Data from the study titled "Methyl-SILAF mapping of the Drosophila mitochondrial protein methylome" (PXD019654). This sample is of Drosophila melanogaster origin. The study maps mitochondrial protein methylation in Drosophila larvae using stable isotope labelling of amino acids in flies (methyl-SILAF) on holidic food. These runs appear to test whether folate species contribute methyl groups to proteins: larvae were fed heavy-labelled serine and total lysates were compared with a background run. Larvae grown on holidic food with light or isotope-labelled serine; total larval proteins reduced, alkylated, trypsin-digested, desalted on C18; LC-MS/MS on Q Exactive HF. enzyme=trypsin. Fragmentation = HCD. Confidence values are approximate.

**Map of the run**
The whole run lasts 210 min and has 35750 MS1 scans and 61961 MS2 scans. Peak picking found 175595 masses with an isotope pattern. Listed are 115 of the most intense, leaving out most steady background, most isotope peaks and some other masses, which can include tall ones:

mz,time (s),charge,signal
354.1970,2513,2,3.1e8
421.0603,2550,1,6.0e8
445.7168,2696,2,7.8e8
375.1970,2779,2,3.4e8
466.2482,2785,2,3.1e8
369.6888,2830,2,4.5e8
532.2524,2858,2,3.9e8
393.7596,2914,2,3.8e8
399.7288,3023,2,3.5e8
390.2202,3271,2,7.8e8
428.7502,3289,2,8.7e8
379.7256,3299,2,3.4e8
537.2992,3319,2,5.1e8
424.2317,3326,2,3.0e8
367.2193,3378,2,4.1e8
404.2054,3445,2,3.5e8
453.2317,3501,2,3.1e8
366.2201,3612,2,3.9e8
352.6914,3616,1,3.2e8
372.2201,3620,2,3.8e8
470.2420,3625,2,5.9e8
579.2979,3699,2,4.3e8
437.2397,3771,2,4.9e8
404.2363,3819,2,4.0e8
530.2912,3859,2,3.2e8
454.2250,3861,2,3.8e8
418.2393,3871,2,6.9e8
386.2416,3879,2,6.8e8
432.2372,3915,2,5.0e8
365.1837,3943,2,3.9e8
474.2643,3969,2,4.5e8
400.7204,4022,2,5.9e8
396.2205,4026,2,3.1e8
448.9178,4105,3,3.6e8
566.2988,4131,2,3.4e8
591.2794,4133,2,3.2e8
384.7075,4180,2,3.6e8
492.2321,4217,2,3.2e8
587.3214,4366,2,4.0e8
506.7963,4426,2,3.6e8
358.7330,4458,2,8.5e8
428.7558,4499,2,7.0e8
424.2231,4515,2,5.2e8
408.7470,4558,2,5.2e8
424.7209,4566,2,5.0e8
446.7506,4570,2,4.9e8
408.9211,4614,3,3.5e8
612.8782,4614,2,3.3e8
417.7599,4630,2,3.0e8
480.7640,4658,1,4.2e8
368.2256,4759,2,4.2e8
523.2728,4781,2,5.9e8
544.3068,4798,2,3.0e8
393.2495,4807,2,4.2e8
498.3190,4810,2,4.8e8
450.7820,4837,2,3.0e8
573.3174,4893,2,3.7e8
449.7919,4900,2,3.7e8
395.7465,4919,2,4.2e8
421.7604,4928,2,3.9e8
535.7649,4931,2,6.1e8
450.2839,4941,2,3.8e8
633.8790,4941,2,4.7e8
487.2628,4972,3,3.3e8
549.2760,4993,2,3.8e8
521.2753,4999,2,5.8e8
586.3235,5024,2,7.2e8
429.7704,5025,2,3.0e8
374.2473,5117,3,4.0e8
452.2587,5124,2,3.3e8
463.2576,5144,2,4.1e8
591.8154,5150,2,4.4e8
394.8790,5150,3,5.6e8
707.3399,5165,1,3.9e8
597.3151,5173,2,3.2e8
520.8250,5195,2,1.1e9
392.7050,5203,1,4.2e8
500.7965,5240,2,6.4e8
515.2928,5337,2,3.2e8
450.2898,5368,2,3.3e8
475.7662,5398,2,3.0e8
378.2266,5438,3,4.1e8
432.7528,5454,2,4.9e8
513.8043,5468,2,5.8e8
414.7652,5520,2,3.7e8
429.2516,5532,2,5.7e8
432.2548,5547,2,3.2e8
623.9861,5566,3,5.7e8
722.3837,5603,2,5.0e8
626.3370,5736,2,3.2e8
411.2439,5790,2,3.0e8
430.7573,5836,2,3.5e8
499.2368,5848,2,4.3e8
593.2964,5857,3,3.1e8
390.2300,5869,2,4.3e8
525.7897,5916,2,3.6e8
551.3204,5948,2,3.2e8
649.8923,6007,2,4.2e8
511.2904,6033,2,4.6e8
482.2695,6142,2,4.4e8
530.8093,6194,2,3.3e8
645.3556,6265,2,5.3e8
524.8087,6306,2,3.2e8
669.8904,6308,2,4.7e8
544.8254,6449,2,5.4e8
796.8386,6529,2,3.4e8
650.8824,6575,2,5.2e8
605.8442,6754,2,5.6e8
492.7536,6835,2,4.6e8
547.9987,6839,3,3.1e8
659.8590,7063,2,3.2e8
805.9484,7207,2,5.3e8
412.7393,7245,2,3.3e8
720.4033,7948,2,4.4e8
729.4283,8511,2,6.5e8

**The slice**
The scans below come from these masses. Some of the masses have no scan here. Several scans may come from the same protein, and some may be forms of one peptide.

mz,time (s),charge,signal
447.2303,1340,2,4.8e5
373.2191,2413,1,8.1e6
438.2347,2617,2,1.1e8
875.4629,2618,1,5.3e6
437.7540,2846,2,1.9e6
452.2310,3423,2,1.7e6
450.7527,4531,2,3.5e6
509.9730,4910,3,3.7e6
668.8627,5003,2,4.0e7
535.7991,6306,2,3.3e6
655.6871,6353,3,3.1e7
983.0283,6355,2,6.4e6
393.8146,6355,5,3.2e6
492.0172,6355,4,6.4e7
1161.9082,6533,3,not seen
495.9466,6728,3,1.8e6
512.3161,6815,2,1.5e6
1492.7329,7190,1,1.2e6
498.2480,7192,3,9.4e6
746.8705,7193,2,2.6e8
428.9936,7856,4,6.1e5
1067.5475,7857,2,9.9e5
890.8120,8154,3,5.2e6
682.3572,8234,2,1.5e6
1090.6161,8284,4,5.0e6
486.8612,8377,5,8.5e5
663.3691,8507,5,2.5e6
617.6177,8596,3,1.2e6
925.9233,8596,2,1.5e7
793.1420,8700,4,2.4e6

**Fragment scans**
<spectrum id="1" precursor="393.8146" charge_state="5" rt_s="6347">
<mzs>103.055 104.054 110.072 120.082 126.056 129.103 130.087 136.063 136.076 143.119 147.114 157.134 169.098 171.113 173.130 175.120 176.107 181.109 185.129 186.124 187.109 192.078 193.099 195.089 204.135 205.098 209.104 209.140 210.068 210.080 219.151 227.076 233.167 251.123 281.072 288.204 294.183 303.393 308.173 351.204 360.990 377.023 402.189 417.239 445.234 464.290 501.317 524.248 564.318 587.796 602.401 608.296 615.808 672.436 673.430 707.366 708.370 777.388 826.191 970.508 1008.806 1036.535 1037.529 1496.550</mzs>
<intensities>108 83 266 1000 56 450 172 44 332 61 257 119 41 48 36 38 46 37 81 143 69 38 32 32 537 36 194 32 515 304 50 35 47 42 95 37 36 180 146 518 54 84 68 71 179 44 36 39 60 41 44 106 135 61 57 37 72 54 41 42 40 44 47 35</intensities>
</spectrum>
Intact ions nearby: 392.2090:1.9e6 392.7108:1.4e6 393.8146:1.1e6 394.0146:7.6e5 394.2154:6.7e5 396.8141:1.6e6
Sequence: AHVHYVVTEHGIASLFGK
Confidence in the match: firm
Protein: GM14349p (anon-WO0153538.36, Q9VAC1)
Fragment matches:
y1 +K: 147.114
y2 +G: 204.135
y3 +F: 351.204
y3(2+): 176.107
y4 +L: 464.290
b2 +AH: 209.104
b3 +V: 308.173
b4 +H: 445.234
b5 +Y: 608.296
b6 +V: 707.366
b9 +VTE: 1036.535
b11(2+) +HG: 615.808
y1-18: 129.103
y1-17: 130.087
y2-18: 186.124
y2-17: 187.109
a2: 181.109
a4: 417.239
GI-28 internal: 143.119
IA-28 internal: 157.134
GI internal: 171.113
IA internal: 185.129
HG internal: 195.089
FG internal: 205.098
H immonium: 110.072
F immonium: 120.082
Y immonium: 136.076

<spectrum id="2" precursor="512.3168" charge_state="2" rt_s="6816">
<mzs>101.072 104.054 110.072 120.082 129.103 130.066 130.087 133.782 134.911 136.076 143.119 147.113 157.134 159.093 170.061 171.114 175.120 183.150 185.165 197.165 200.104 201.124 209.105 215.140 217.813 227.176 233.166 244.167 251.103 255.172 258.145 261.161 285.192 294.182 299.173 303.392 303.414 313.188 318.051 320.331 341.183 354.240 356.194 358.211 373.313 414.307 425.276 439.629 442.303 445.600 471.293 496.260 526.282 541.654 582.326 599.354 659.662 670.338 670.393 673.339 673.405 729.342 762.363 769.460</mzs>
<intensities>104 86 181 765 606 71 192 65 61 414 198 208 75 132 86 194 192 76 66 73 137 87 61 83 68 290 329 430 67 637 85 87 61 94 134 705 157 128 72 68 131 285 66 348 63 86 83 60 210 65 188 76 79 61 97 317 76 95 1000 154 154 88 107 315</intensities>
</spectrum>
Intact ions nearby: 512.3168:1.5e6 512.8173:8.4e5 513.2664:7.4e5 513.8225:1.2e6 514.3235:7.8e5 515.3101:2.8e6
Sequence: [Formyl]-LIVAQINPK
Confidence in the match: good
Protein: GM14349p (anon-WO0153538.36, Q9VAC1)
Fragment matches:
y1 +K: 147.113
y2 +P: 244.167
y3 +N: 358.211
y4 +I: 471.293
y5 +Q: 599.354
y6 +A: 670.393
y7 +V: 769.460
b2 +[Formyl]-LI: 255.172
b3 +V: 354.240
b4 +A: 425.276
y1-18: 129.103
y1-17: 130.087
y3-17: 341.183
y5-17: 582.326
a2: 227.176
VAQ internal: 299.173
AQI internal: 313.188
QIN internal: 356.194
Q immonium: 101.072

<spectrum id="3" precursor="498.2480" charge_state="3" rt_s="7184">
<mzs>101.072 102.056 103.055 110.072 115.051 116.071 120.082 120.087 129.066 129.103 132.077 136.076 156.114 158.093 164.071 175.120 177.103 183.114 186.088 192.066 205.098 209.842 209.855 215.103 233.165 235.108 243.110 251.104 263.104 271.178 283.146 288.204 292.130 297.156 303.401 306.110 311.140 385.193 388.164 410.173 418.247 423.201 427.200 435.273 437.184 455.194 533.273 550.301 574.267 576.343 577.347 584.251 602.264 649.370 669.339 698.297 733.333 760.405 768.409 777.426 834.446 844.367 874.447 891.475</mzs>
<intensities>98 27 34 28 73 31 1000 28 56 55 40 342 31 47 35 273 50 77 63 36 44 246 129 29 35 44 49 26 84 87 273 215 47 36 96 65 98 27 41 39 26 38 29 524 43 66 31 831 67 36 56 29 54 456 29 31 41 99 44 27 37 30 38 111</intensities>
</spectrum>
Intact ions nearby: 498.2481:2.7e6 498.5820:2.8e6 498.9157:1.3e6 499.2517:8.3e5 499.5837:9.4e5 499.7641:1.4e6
Sequence: FYSGFGGQVDFIR
Confidence in the match: firm
Protein: GM14349p (anon-WO0153538.36, Q9VAC1)
Fragment matches:
y1 +R: 175.120
y2 +I: 288.204
y3 +F: 435.273
y4 +D: 550.301
y5 +V: 649.370
y6 +Q: 777.426
y7 +G: 834.446
y8 +G: 891.475
b2 +FY: 311.140
b4 +SG: 455.194
b5 +F: 602.264
b8 +GGQ: 844.367
y1-17: 158.093
y2-17: 271.178
y3-17: 418.247
y4-17: 533.273
y6-17: 760.405
y8-17: 874.447
b4-18: 437.184
b5-18: 584.251
b7-18: 698.297
a2: 283.146
a4: 427.200
a5: 574.267
GG internal: 115.051
GF-28 internal: 177.103
GQ internal: 186.088
GF internal: 205.098
VD internal: 215.103
DF-28 internal: 235.108
GGQ internal: 243.110
YS internal: 251.104
DF internal: 263.104
SGF internal: 292.130
Q immonium: 101.072
F immonium: 120.082
Y immonium: 136.076

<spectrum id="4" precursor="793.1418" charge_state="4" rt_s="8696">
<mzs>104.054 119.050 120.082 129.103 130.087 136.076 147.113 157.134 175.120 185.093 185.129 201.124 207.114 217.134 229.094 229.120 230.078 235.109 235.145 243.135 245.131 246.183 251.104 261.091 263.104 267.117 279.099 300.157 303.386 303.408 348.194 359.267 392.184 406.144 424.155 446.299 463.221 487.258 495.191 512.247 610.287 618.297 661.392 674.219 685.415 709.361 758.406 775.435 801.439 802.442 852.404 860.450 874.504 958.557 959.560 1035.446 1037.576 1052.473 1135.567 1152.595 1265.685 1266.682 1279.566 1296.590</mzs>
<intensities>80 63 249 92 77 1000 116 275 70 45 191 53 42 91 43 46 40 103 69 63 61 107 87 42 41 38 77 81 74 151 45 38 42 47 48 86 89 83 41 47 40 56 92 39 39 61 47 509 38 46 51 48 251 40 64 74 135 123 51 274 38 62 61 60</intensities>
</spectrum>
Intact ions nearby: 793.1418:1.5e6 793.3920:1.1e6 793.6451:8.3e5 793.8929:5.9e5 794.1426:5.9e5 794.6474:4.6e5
Sequence: ALYDFVDNNPFIEMYAIDYVNNTSIVK isolated at M+1
Confidence in the match: firm
Protein: GM14349p (anon-WO0153538.36, Q9VAC1)
Fragment matches:
y1 +K: 147.113
y2 +V: 246.183
y3 +I: 359.267
y4 +S: 446.299
y6 +NT: 661.392
y7 +N: 775.435
y8 +V: 874.504
y9 +Y: 1037.576
y10 +D: 1152.595
y11 +I: 1265.685
b2 +AL: 185.129
b3 +Y: 348.194
b4 +D: 463.221
b5 +F: 610.287
b6 +V: 709.361
b9 +DNN: 1052.473
b11 +PF: 1296.590
y1-18: 129.103
y1-17: 130.087
y7-17: 758.406
y10-17: 1135.567
b9-17: 1035.446
b11-17: 1279.566
a2: 157.134
SI internal: 201.124
YA-28 internal: 207.114
PF-28 internal: 217.134
NN internal: 229.094
ID internal: 229.120
DN internal: 230.078
YA internal: 235.109
IE internal: 243.135
PF internal: 245.131
YD-28 internal: 251.104
EM internal: 261.091
DF internal: 263.104
YD internal: 279.099
AID internal: 300.157
LYD internal: 392.184
EMY-18 internal: 406.144
EMY internal: 424.155
PFIE internal: 487.258
EMYA internal: 495.191
PFIEM internal: 618.297
M immonium: 104.054
F immonium: 120.082
Y immonium: 136.076
y11 isotope: 1266.682

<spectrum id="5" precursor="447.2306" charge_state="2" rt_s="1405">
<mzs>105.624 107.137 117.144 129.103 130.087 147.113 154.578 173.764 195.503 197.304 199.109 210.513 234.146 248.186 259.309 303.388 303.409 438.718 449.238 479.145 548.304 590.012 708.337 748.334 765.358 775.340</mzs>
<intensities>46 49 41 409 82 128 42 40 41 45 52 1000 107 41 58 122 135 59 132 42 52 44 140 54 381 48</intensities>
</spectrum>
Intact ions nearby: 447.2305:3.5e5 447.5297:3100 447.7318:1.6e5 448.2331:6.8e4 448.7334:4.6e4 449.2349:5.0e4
Sequence: KGC[Carbamidomethyl]VTNSK
Confidence in the match: firm
Protein: GM14349p (anon-WO0153538.36, Q9VAC1)
Fragment matches:
y1 +K: 147.113
y2 +S: 234.146
y4 +TN: 449.238
y5 +V: 548.304
y6 +C[Carbamidomethyl]: 708.337
y7 +G: 765.358
y1-18: 129.103
y1-17: 130.087
y7-17: 748.334
precursor-17(2+): 438.718

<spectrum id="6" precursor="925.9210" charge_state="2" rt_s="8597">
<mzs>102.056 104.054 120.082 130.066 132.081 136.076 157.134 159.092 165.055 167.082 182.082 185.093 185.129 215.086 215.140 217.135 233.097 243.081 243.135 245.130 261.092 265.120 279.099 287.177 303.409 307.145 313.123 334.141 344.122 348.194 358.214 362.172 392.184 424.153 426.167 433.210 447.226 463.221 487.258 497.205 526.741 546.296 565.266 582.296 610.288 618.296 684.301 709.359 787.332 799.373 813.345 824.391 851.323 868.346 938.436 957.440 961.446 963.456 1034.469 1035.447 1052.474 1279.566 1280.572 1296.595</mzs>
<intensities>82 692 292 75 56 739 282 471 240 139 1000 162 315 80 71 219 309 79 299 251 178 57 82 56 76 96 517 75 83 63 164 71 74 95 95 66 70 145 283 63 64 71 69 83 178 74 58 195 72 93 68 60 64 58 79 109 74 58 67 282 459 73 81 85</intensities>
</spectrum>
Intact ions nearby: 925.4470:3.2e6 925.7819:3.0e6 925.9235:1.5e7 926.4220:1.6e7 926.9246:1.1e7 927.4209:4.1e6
Sequence: ALYDFVDNNPFIEMY
Confidence in the match: firm
Protein: GM14349p (anon-WO0153538.36, Q9VAC1)
Fragment matches:
y1 +Y: 182.082
y2 +M: 313.123
y6: 799.373
b2 +AL: 185.129
b3 +Y: 348.194
b4 +D: 463.221
b5 +F: 610.288
b6 +V: 709.359
b7 +D: 824.391
b8 +N: 938.436
b9 +N: 1052.474
b11 +PF: 1296.595
y3-18: 424.153
b9-18: 1034.469
b9-17: 1035.447
b11-17: 1279.566
a2: 157.134
a5: 582.296
IE-28 internal: 215.140
PF-28 internal: 217.135
EM-28 internal: 233.097
EM-18 internal: 243.081
IE internal: 243.135
PF internal: 245.130
EM internal: 261.092
YD internal: 279.099
DNN internal: 344.122
PFI internal: 358.214
DFV internal: 362.172
LYD internal: 392.184
YDF internal: 426.167
PFIE internal: 487.258
PFIEM internal: 618.296
E immonium: 102.056
M immonium: 104.054
F immonium: 120.082
Y immonium: 136.076
b11-17 isotope: 1280.572

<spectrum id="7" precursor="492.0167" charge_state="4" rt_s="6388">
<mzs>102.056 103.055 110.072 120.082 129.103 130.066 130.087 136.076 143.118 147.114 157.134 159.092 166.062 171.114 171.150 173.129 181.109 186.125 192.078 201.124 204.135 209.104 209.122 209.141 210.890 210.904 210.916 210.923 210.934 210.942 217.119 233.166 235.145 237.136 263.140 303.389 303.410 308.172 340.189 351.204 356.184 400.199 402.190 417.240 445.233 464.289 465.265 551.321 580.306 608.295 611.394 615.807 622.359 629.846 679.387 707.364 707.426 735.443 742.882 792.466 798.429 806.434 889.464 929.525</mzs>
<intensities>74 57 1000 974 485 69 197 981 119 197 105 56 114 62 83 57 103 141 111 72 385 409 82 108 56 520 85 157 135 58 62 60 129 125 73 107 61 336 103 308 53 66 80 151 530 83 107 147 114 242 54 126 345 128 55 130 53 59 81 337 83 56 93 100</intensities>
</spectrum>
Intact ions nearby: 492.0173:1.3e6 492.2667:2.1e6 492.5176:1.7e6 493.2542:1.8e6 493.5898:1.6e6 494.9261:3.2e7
The same neutral mass as scan 1, at another charge. Recurring here: scan 1's b4, b5, b6, b11(2+), y1, y2, y3 and y4.
Sequence: AHVHYVVTEHGIASLFGK
Confidence in the match: firm
Protein: GM14349p (anon-WO0153538.36, Q9VAC1)
Fragment matches:
y1 +K: 147.114
y2 +G: 204.135
y3 +F: 351.204
y4 +L: 464.289
y5 +S: 551.321
y6 +A: 622.359
y7 +I: 735.443
y8 +G: 792.466
y9 +H: 929.525
y9(2+): 465.265
y11(2+) +TE: 580.306
y12(2+) +V: 629.846
y13(2+) +V: 679.387
b2 +AH: 209.104
b3 +V: 308.172
b4 +H: 445.233
b5 +Y: 608.295
b6 +V: 707.364
b7 +V: 806.434
b11(2+): 615.807
y1-18: 129.103
y1-17: 130.087
y2-18: 186.125
b8-18: 889.464
a2: 181.109
a4: 417.240
GI-28 internal: 143.118
GI internal: 171.114
VT-28 internal: 173.129
VT internal: 201.124
HV-28 internal: 209.141
YV-28 internal: 235.145
HV internal: 237.136
YV internal: 263.140
VHY internal: 400.199
E immonium: 102.056
H immonium: 110.072
F immonium: 120.082
Y immonium: 136.076

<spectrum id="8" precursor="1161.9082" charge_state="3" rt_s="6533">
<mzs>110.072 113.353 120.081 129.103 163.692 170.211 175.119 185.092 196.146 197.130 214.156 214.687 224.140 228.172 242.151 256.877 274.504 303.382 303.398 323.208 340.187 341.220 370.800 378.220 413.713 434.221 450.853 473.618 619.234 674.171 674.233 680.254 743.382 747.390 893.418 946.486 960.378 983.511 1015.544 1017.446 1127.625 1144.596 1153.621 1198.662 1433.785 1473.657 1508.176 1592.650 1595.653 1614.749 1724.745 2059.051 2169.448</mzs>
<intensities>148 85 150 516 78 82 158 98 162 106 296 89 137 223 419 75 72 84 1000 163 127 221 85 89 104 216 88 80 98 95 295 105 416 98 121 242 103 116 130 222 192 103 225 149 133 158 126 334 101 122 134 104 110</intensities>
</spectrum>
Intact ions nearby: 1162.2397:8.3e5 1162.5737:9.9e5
Sequence: QIVKPDVSFIHVSPPDNHGYC[Carbamidomethyl]SLGTSVDC[Carbamidomethyl]VR
Confidence in the match: good
Protein: GM14349p (anon-WO0153538.36, Q9VAC1)
Fragment matches:
y1 +R: 175.119
y3 +C[Carbamidomethyl]V: 434.221
y8: 893.418
y13: 1473.657
y15 +NH: 1724.745
y18(2+) +PPD: 1017.446
y27(2+): 1508.176
b2 +QI: 242.151
b3 +V: 341.220
b2-18: 224.140
b3-18: 323.208
b13-17: 1433.785
a2: 214.156
H immonium: 110.072
F immonium: 120.081

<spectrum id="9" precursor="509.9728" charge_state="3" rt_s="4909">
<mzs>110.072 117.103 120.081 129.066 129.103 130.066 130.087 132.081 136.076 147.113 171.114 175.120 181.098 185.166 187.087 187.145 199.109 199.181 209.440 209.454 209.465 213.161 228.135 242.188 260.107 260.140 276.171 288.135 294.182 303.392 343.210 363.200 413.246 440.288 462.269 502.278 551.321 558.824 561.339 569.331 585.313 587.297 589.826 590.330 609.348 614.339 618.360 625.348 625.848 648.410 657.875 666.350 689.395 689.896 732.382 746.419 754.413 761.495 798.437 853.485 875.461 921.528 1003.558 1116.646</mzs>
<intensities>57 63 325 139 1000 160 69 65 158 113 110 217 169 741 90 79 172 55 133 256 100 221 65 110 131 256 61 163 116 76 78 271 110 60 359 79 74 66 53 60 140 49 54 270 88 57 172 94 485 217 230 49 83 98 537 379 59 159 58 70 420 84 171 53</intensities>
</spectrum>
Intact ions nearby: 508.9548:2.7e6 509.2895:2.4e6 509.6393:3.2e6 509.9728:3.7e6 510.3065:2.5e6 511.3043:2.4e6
Sequence: IVPTLKEGAGVVTSR isolated at M+1
Confidence in the match: firm
Protein: GM14349p (anon-WO0153538.36, Q9VAC1)
Fragment matches:
y1 +R: 175.120
y3 +TS: 363.200
y4 +V: 462.269
y5 +V: 561.339
y6 +G: 618.360
y7 +A: 689.395
y8 +G: 746.419
y9 +E: 875.461
y10 +K: 1003.558
y10(2+): 502.278
y11 +L: 1116.646
y11(2+): 558.824
y12(2+) +T: 609.348
y13(2+) +P: 657.875
b2 +IV: 213.161
a2: 185.166
AGV internal: 228.135
PTLK internal: 440.288
PTLKE internal: 569.331

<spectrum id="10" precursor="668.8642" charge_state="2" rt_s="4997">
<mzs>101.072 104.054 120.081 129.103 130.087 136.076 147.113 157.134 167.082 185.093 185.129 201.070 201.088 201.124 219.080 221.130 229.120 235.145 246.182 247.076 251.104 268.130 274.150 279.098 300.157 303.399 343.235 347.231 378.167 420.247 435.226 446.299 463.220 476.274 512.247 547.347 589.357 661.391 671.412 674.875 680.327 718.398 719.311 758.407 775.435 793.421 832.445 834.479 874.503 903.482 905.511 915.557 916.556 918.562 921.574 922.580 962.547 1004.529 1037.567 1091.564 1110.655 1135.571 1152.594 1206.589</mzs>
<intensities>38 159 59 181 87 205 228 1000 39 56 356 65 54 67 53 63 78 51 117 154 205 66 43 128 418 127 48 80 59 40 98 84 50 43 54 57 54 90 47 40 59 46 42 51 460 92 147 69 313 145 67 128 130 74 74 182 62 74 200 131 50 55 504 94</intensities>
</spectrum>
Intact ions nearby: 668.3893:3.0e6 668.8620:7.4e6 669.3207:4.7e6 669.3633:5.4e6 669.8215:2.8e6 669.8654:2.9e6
Sequence: AIDYVNNTSIVK
Confidence in the match: firm
Protein: GM14349p (anon-WO0153538.36, Q9VAC1)
Fragment matches:
y1 +K: 147.113
y2 +V: 246.182
y4 +SI: 446.299
y5 +T: 547.347
y6 +N: 661.391
y7 +N: 775.435
y8 +V: 874.503
y9 +Y: 1037.567
y10 +D: 1152.594
b2 +AI: 185.129
b3 +D: 300.157
b4 +Y: 463.220
y1-18: 129.103
y1-17: 130.087
y7-17: 758.407
y10-17: 1135.571
a2: 157.134
a4: 435.226
SI internal: 201.124
ID internal: 229.120
DY-28 internal: 251.104
DY internal: 279.098
DYV internal: 378.167
Y immonium: 136.076

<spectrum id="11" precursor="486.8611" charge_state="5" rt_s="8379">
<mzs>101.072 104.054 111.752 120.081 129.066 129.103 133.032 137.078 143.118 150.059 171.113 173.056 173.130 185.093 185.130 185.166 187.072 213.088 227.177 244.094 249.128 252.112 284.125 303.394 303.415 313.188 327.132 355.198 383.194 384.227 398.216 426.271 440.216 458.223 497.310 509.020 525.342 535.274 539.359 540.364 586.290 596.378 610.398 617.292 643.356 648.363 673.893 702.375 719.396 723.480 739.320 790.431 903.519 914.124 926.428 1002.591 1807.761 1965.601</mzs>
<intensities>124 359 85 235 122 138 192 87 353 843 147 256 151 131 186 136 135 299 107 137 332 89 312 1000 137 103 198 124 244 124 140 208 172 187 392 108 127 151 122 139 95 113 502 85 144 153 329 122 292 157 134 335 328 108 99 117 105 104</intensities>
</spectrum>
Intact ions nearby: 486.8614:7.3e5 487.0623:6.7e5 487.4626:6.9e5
Sequence: DGATLQMGIGSIPDAVLAALHNHK isolated at M+1
Confidence in the match: firm
Protein: GM14349p (anon-WO0153538.36, Q9VAC1)
Fragment matches:
y3 +NHK: 398.216
y4 +H: 535.274
y5 +L: 648.363
y6 +A: 719.396
y7 +A: 790.431
y8 +L: 903.519
y9 +V: 1002.591
y12(2+) +PDA: 643.356
b2 +DG: 173.056
b3 +A: 244.094
b5 +TL: 458.223
b6 +Q: 586.290
y1-18: 129.103
y6-17: 702.375
b4-18: 327.132
b5-18: 440.216
PDA internal: 284.125
GSIP internal: 355.198
PDAV internal: 383.194
Q immonium: 101.072
M immonium: 104.054

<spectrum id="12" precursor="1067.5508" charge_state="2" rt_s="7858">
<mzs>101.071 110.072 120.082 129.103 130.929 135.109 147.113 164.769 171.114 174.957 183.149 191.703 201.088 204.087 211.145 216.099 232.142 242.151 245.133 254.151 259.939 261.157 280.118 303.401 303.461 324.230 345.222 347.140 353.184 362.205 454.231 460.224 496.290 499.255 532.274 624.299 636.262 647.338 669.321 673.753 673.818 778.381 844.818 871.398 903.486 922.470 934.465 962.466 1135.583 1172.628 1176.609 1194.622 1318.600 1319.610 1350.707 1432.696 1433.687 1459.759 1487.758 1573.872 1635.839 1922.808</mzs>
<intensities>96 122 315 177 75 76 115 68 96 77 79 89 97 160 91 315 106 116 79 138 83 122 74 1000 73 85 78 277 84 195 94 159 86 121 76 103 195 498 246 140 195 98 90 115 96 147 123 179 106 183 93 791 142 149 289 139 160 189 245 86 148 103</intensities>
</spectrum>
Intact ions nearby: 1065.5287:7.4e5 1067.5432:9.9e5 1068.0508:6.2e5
Sequence: GAAEGLDGLGVPIIAMPSTTNK with a sodium ion in place of a proton (+21.982 Da); the site is not settled
Confidence in the match: tentative
Protein: GM14349p (anon-WO0153538.36, Q9VAC1), if the peptide is right
Fragment matches:
y1 +K: 147.113
y2 +N: 261.157
y3 +T: 362.205
y6 +PST: 647.338
y7 +M: 778.381
y11: 1172.628
y16: 1635.839
y18(2+) +GL: 903.486
b6: 499.255
b7 +D[Cation:Na]: 636.262
b11: 962.466
b16: 1487.758
y1-18: 129.103
y5-18: 532.274
a2: 101.071
a11: 934.465
a16: 1459.759
GVP internal: 254.151
PII internal: 324.230

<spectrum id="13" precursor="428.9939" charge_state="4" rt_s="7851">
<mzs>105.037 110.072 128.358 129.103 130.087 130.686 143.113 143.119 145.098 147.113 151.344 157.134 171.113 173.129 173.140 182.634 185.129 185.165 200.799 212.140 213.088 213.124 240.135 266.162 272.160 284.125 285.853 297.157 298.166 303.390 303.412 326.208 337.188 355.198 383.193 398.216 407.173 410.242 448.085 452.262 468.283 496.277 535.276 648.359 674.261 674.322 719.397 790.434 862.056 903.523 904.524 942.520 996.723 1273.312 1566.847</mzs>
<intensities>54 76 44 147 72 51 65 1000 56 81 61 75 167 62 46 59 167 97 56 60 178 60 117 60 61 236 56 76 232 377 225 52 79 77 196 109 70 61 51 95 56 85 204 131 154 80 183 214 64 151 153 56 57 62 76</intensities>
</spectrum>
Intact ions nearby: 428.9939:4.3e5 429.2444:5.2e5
Sequence: GIGSIPDAVLAALHNHK
Confidence in the match: firm
Protein: GM14349p (anon-WO0153538.36, Q9VAC1)
Fragment matches:
y1 +K: 147.113
y3 +NH: 398.216
y4 +H: 535.276
y5 +L: 648.359
y6 +A: 719.397
y7 +A: 790.434
y8 +L: 903.523
y8(2+): 452.262
b2 +GI: 171.113
b16: 1566.847
y1-18: 129.103
y1-17: 130.087
y2-18: 266.162
b4-18: 297.157
b5-18: 410.242
a2: 143.119
LA-28 internal: 157.134
LA internal: 185.129
PD internal: 213.088
PDA internal: 284.125
GSIP internal: 355.198
PDAV internal: 383.193
PDAVL internal: 496.277
H immonium: 110.072
y8 isotope: 904.524

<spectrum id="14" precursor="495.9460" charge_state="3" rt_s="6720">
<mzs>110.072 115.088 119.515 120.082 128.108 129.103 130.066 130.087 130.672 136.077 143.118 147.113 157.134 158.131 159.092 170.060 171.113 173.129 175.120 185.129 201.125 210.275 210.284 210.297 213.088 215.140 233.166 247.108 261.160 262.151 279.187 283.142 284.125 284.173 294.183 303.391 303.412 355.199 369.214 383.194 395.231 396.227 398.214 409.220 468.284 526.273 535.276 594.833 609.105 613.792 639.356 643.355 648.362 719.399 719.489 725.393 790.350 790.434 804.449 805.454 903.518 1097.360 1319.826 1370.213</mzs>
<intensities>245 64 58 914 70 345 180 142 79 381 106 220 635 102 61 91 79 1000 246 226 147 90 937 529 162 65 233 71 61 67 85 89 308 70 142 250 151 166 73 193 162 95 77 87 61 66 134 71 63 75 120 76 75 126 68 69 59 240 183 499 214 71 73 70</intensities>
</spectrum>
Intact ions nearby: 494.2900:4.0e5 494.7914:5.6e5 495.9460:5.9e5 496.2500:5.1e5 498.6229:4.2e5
Against scan 13, this peptide measures about 227.13 Da lighter. Shared peaks include that scan's y1, y3, y4, y5, y6, y7 and y8.
Sequence: SIPDAVLAALHNHK
Confidence in the match: firm
Protein: GM14349p (anon-WO0153538.36, Q9VAC1)
Fragment matches:
y1 +K: 147.113
y2 +H: 284.173
y3 +N: 398.214
y4 +H: 535.276
y5 +L: 648.362
y6 +A: 719.399
y7 +A: 790.434
y8 +L: 903.518
y11(2+) +DAV: 594.833
y12(2+) +P: 643.355
b2 +SI: 201.125
y1-18: 129.103
y1-17: 130.087
a2: 173.129
PDA internal: 284.125
PDAV internal: 383.194
H immonium: 110.072

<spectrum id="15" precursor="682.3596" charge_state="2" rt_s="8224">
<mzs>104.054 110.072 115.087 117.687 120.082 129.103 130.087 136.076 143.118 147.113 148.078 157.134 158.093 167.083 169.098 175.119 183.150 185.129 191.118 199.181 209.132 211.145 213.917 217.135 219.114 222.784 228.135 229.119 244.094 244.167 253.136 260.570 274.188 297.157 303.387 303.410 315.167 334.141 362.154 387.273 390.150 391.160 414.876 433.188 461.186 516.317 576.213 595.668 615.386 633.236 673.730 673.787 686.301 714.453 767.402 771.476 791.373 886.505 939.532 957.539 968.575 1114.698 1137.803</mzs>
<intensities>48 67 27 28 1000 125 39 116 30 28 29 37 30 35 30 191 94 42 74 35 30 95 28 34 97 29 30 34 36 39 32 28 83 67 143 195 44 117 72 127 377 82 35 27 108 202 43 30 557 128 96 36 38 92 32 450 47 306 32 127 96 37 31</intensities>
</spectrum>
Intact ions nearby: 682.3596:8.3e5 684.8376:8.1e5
Sequence: EMFANGVVELVR
Confidence in the match: firm
Protein: GM14349p (anon-WO0153538.36, Q9VAC1)
Fragment matches:
y1 +R: 175.119
y2 +V: 274.188
y3 +L: 387.273
y4 +E: 516.317
y5 +V: 615.386
y6 +V: 714.453
y7 +G: 771.476
y1-17: 158.093
y9-17: 939.532
b3-18: 390.150
b4-18: 461.186
b5-17: 576.213
b6-17: 633.236
FA-28 internal: 191.118
FA internal: 219.114
VE internal: 229.119
M immonium: 104.054
F immonium: 120.082

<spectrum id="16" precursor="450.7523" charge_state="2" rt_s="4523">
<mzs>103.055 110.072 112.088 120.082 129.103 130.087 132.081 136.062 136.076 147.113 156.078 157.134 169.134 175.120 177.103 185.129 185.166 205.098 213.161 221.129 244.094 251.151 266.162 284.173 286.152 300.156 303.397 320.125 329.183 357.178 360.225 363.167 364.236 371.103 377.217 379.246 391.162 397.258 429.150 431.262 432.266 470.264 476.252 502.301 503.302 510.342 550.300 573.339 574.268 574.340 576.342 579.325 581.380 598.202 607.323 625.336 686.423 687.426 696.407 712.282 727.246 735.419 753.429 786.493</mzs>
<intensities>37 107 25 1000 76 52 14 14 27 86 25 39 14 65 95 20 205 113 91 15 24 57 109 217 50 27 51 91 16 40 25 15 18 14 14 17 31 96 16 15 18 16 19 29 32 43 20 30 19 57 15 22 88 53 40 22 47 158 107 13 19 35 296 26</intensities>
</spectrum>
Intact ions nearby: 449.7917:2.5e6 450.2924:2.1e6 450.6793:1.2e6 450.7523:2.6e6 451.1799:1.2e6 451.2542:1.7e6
Sequence: FGDAIIHK
Confidence in the match: firm
Protein: GM14349p (anon-WO0153538.36, Q9VAC1)
Fragment matches:
y1 +K: 147.113
y2 +H: 284.173
y3 +I: 397.258
y4 +I: 510.342
y5 +A: 581.380
y6 +D: 696.407
y7 +G: 753.429
y7(2+): 377.217
b2 +FG: 205.098
b3 +D: 320.125
b4 +A: 391.162
y1-18: 129.103
y1-17: 130.087
y2-18: 266.162
y3-18: 379.246
y7-18: 735.419
a2: 177.103
a4: 363.167
AI-28 internal: 157.134
AI internal: 185.129
GDA internal: 244.094
IH internal: 251.151
DAI internal: 300.156
GDAI internal: 357.178
IIH internal: 364.236
H immonium: 110.072
F immonium: 120.082

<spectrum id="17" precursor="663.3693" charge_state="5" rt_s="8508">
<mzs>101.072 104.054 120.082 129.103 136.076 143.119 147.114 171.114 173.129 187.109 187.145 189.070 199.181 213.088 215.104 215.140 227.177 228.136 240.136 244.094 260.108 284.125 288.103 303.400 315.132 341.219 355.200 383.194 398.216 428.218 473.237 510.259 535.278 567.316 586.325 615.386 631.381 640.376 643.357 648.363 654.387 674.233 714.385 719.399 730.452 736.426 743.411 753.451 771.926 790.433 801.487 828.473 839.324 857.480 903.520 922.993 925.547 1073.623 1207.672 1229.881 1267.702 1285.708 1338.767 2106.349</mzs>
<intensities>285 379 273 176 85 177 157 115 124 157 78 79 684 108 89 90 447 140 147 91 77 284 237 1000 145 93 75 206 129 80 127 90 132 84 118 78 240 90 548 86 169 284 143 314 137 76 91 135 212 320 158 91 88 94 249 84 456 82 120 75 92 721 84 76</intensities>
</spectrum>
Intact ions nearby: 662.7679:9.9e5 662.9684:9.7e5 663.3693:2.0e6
Sequence: LIAENLVKDGATLQMGIGSIPDAVLAALHNHK isolated at M+3
Confidence in the match: good
Next best: LIAENLVKDGATLQ[Deamidated]MGIGSIPDAVLAALHNHK isolated at M+2 [speculative]
Protein: GM14349p (anon-WO0153538.36, Q9VAC1)
Fragment matches, taking the likeliest candidate:
y1 +K: 147.114
y3 +NH: 398.216
y4 +H: 535.278
y5 +L: 648.363
y6 +A: 719.399
y7 +A: 790.433
y8 +L: 903.520
y10 +AV: 1073.623
y12 +PD: 1285.708
y12(2+): 643.357
y14(2+) +SI: 743.411
y15(2+) +G: 771.926
y16(2+) +I: 828.473
b2 +LI: 227.177
b6: 654.387
b7 +V: 753.451
b13: 1338.767
y1-18: 129.103
y11-17(2+): 586.325
y12-18: 1267.702
b7-17: 736.426
b12-18: 1207.672
a2: 199.181
GI-28 internal: 143.119
GI internal: 171.114
TL-28 internal: 187.145
MG internal: 189.070
PD internal: 213.088
TL internal: 215.140
NL internal: 228.136
EN internal: 244.094
QM internal: 260.108
PDA internal: 284.125
AEN internal: 315.132
GSIP internal: 355.200
PDAV internal: 383.194
IAEN internal: 428.218
PDAVLA internal: 567.316
Q immonium: 101.072
M immonium: 104.054

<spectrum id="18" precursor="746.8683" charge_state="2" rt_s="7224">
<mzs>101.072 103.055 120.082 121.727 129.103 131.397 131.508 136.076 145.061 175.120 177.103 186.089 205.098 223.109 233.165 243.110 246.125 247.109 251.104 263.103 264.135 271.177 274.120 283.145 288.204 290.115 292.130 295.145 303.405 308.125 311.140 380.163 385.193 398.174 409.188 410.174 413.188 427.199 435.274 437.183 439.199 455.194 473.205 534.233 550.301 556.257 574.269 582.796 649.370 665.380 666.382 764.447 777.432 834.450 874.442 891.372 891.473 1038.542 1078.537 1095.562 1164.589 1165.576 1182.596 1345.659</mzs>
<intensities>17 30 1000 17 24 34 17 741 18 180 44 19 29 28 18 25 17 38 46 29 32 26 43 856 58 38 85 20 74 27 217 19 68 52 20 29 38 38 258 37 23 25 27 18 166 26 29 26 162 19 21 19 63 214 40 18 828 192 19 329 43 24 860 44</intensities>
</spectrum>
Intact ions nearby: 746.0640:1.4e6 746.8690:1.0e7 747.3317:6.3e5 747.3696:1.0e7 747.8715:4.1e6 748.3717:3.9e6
The same neutral mass as scan 3, at another charge. Shared peaks include scan 3's y1, y2, y3, y4, y5, y6, y7 and y8.
Sequence: FYSGFGGQVDFIR
Confidence in the match: firm
Protein: GM14349p (anon-WO0153538.36, Q9VAC1)
Fragment matches:
y1 +R: 175.120
y2 +I: 288.204
y3 +F: 435.274
y4 +D: 550.301
y5 +V: 649.370
y6 +Q: 777.432
y7 +G: 834.450
y8 +G: 891.473
y9 +F: 1038.542
y10 +G: 1095.562
y11 +S: 1182.596
y12 +Y: 1345.659
b2 +FY: 311.140
b3 +S: 398.174
b4 +G: 455.194
y2-17: 271.177
y8-17: 874.442
y10-17: 1078.537
y11-18: 1164.589
y11-17: 1165.576
y11-18(2+): 582.796
b3-18: 380.163
b4-18: 437.183
a2: 283.145
a4: 427.199
SG internal: 145.061
GF-28 internal: 177.103
GQ internal: 186.089
GF internal: 205.098
YS-28 internal: 223.109
GGQ internal: 243.110
YS internal: 251.104
DF internal: 263.103
SGF-18 internal: 274.120
YSG-18 internal: 290.115
SGF internal: 292.130
YSG internal: 308.125
Q immonium: 101.072
F immonium: 120.082
Y immonium: 136.076

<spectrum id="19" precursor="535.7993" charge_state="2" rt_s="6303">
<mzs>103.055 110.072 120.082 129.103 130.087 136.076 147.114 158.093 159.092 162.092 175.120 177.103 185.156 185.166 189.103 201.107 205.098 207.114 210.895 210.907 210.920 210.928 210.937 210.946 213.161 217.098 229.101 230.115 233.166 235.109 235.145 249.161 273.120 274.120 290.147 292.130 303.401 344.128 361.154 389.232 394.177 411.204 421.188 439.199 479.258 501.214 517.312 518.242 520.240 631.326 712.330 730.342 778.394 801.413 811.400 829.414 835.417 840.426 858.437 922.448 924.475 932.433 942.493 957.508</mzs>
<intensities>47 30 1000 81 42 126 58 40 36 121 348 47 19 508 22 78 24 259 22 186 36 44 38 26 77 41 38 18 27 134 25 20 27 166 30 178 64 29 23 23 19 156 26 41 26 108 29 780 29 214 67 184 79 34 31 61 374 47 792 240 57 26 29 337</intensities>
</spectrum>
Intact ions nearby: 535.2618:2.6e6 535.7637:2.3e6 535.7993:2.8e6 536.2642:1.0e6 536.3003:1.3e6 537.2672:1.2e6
Sequence: IVGSFLIGDK with a sodium ion in place of a proton (+21.982 Da); the site is not settled
Confidence in the match: tentative
Protein: GM14349p (anon-WO0153538.36, Q9VAC1), if the peptide is right
Fragment matches:
y1 +K: 147.114
y7: 801.413
y8 +G: 858.437
y9 +V: 957.508
y9(2+): 479.258
b2 +IV: 213.161
b9: 924.475
y1-18: 129.103
y1-17: 130.087
y8-18: 840.426
a2: 185.166
GSF-18 internal: 274.120
GSF internal: 292.130
F immonium: 120.082

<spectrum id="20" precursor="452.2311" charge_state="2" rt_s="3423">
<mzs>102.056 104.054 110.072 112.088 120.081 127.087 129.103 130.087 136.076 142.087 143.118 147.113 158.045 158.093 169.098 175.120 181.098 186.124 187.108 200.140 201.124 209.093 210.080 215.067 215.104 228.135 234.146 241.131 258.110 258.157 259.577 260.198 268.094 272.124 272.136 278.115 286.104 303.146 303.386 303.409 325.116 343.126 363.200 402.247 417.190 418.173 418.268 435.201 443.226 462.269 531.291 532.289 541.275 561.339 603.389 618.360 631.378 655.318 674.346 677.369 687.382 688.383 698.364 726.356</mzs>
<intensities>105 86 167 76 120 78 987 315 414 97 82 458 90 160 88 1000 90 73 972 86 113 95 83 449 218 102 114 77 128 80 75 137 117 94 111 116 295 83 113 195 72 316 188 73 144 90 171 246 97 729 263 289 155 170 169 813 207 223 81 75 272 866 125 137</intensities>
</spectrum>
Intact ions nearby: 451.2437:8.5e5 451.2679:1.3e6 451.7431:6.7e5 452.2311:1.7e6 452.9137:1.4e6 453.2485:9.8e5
Sequence: [Formyl]-EGAGVVTSR
Confidence in the match: good
Protein: GM14349p (anon-WO0153538.36, Q9VAC1)
Fragment matches:
y1 +R: 175.120
y3 +TS: 363.200
y4 +V: 462.269
y5 +V: 561.339
y6 +G: 618.360
b1 +[Formyl]-E: 158.045
b2 +G: 215.067
b3 +A: 286.104
b4 +G: 343.126
y1-17: 158.093
b3-18: 268.094
b4-18: 325.116
a3: 258.110
precursor-18(2+): 443.226
AGV internal: 228.135
E immonium: 102.056
R-17 immonium: 112.088

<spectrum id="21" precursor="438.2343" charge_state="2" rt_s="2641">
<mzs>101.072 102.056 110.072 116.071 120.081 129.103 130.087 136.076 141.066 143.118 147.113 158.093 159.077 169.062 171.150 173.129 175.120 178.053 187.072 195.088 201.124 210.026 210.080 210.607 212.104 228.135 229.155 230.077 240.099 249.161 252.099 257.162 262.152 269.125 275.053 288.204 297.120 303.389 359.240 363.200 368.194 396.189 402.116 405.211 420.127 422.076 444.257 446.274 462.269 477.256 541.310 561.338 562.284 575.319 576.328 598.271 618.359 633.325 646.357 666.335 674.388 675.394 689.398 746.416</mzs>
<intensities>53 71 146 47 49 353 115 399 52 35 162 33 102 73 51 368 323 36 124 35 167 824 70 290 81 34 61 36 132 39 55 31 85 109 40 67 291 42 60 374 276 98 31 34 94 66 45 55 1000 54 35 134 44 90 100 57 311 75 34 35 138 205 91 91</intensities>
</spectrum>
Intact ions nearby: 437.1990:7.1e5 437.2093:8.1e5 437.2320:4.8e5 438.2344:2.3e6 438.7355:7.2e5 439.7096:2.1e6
Relative to scan 20, this peptide measures about 27.99 Da lighter. The peaks in common include scan 20's y1, y3, y4, y5 and y6. Shifted by that mass: scan 20's b2 to 187.072.
Sequence: EGAGVVTSR
Confidence in the match: firm
Protein: GM14349p (anon-WO0153538.36, Q9VAC1)
Fragment matches:
y1 +R: 175.120
y2 +S: 262.152
y3 +T: 363.200
y4 +V: 462.269
y5 +V: 561.338
y6 +G: 618.359
y7 +A: 689.398
y8 +G: 746.416
b2 +EG: 187.072
y1-17: 158.093
y4-18: 444.257
b2-18: 169.062
b3-18: 240.099
b4-18: 297.120
b5-18: 396.189
a1: 102.056
a2: 159.077
AGV internal: 228.135

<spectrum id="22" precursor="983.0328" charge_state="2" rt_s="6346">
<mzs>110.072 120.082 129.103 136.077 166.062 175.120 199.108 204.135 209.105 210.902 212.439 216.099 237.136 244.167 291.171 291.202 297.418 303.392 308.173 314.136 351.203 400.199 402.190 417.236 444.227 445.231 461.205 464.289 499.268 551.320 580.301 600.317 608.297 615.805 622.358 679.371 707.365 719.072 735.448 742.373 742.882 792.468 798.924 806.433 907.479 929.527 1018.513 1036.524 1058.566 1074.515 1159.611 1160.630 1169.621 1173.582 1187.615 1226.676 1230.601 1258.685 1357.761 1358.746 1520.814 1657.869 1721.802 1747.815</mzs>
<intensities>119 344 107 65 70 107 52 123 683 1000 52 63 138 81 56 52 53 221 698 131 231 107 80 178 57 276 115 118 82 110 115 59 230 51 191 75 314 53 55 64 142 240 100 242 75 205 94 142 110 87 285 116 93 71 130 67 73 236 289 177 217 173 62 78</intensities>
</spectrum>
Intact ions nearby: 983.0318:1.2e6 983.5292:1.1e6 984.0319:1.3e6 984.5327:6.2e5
Same neutral mass as scan 7, at another charge. Shared peaks include scan 7's y3, y4, y5, y6, y7, y8, y9 and y13(2+).
Sequence: AHVHYVVTEHGIASLFGK
Confidence in the match: good
Protein: GM14349p (anon-WO0153538.36, Q9VAC1)
Fragment matches:
y2 +GK: 204.135
y3 +F: 351.203
y4 +L: 464.289
y5 +S: 551.320
y6 +A: 622.358
y7 +I: 735.448
y8 +G: 792.468
y9 +H: 929.527
y10 +E: 1058.566
y11 +T: 1159.611
y12 +V: 1258.685
y13 +V: 1357.761
y13(2+): 679.371
y14 +Y: 1520.814
y15 +H: 1657.869
b2 +AH: 209.105
b3 +V: 308.173
b4 +H: 445.231
b5 +Y: 608.297
b6 +V: 707.365
b7 +V: 806.433
b8 +T: 907.479
b9 +E: 1036.524
b10 +H: 1173.582
b11 +G: 1230.601
b11(2+): 615.805
y1-18: 129.103
b9-18: 1018.513
b14-18(2+): 742.373
b15-18(2+): 798.924
a4: 417.236
a5: 580.301
HV internal: 237.136
VHY internal: 400.199
VHYV internal: 499.268
H immonium: 110.072
F immonium: 120.082
Y immonium: 136.077

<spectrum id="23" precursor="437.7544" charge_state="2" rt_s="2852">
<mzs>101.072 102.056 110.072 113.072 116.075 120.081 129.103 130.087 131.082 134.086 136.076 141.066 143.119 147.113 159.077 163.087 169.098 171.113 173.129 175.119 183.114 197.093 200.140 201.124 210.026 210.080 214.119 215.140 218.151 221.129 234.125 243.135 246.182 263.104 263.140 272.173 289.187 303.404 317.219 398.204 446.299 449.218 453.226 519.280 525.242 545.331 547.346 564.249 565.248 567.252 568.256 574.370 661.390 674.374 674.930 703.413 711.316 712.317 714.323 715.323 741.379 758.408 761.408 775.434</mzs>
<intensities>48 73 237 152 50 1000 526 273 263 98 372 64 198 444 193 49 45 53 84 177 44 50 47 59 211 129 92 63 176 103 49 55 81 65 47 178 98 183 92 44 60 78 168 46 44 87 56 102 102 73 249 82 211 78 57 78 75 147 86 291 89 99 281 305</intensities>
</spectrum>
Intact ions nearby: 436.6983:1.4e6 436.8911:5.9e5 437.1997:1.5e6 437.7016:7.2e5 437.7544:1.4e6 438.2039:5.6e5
Compared with scan 10, this peptide measures about 462.22 Da lighter. Shared peaks include that scan's y1, y2, y4, y5, y6 and y7.
Sequence: VNNTSIVK
Confidence in the match: firm
Protein: GM14349p (anon-WO0153538.36, Q9VAC1)
Fragment matches:
y1 +K: 147.113
y2 +V: 246.182
y4 +SI: 446.299
y5 +T: 547.346
y6 +N: 661.390
y7 +N: 775.434
b2 +VN: 214.119
y1-18: 129.103
y1-17: 130.087
y4-17(2+): 215.140
y7-17: 758.408
b2-17: 197.093

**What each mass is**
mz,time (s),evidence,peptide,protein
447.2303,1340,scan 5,KGC[Carbamidomethyl]VTNSK,GM14349p (Q9VAC1)
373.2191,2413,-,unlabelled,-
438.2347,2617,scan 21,EGAGVVTSR,GM14349p (Q9VAC1)
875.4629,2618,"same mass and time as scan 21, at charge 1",EGAGVVTSR,GM14349p (Q9VAC1)
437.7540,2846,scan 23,VNNTSIVK,GM14349p (Q9VAC1)
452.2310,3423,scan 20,[Formyl]-EGAGVVTSR,GM14349p (Q9VAC1)
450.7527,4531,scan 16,FGDAIIHK,GM14349p (Q9VAC1)
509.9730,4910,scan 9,IVPTLKEGAGVVTSR isolated at M+1,GM14349p (Q9VAC1)
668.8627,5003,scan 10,AIDYVNNTSIVK,GM14349p (Q9VAC1)
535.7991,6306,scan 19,IVGSFLIGDK with a sodium ion in place of a proton (+21.982 Da); the site is not settled (only a guess),"GM14349p (Q9VAC1), if the peptide is right"
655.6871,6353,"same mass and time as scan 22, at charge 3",AHVHYVVTEHGIASLFGK,GM14349p (Q9VAC1)
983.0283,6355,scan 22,AHVHYVVTEHGIASLFGK,GM14349p (Q9VAC1)
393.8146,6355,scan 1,AHVHYVVTEHGIASLFGK,GM14349p (Q9VAC1)
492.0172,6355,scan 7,AHVHYVVTEHGIASLFGK,GM14349p (Q9VAC1)
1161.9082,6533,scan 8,QIVKPDVSFIHVSPPDNHGYC[Carbamidomethyl]SLGTSVDC[Carbamidomethyl]VR,GM14349p (Q9VAC1)
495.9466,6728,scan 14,SIPDAVLAALHNHK,GM14349p (Q9VAC1)
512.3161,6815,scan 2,[Formyl]-LIVAQINPK,GM14349p (Q9VAC1)
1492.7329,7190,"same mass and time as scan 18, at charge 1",FYSGFGGQVDFIR,GM14349p (Q9VAC1)
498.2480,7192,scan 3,FYSGFGGQVDFIR,GM14349p (Q9VAC1)
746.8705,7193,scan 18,FYSGFGGQVDFIR,GM14349p (Q9VAC1)
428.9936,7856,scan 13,GIGSIPDAVLAALHNHK,GM14349p (Q9VAC1)
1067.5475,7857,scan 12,"GAAEGLDGLGVPIIAMPSTTNK plus a sodium ion in place of a proton (+21.982 Da), site not determined (only a guess)","GM14349p (Q9VAC1), if the peptide is right"
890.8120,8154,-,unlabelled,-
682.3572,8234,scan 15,EMFANGVVELVR,GM14349p (Q9VAC1)
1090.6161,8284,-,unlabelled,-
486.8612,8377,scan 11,DGATLQMGIGSIPDAVLAALHNHK isolated at M+1,GM14349p (Q9VAC1)
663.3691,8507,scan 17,LIAENLVKDGATLQMGIGSIPDAVLAALHNHK isolated at M+3,GM14349p (Q9VAC1)
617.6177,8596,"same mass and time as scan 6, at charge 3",ALYDFVDNNPFIEMY,GM14349p (Q9VAC1)
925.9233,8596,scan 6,ALYDFVDNNPFIEMY,GM14349p (Q9VAC1)
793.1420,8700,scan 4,ALYDFVDNNPFIEMYAIDYVNNTSIVK isolated at M+1,GM14349p (Q9VAC1)

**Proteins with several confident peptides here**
- Scans 1, 2, 3, 4, 5, 6, 7, 8, 9, 10, 11, 13, 14, 15, 16, 17, 18, 20, 21, 22 and 23: 17 peptides of GM14349p (anon-WO0153538.36, Q9VAC1). These scans cover residues 151-181, 189-197, 202-209, 240-271, 278-297, 315-341, 370-382 and 409-441 of its 477 residues. Scans 12 and 19 may belong here too.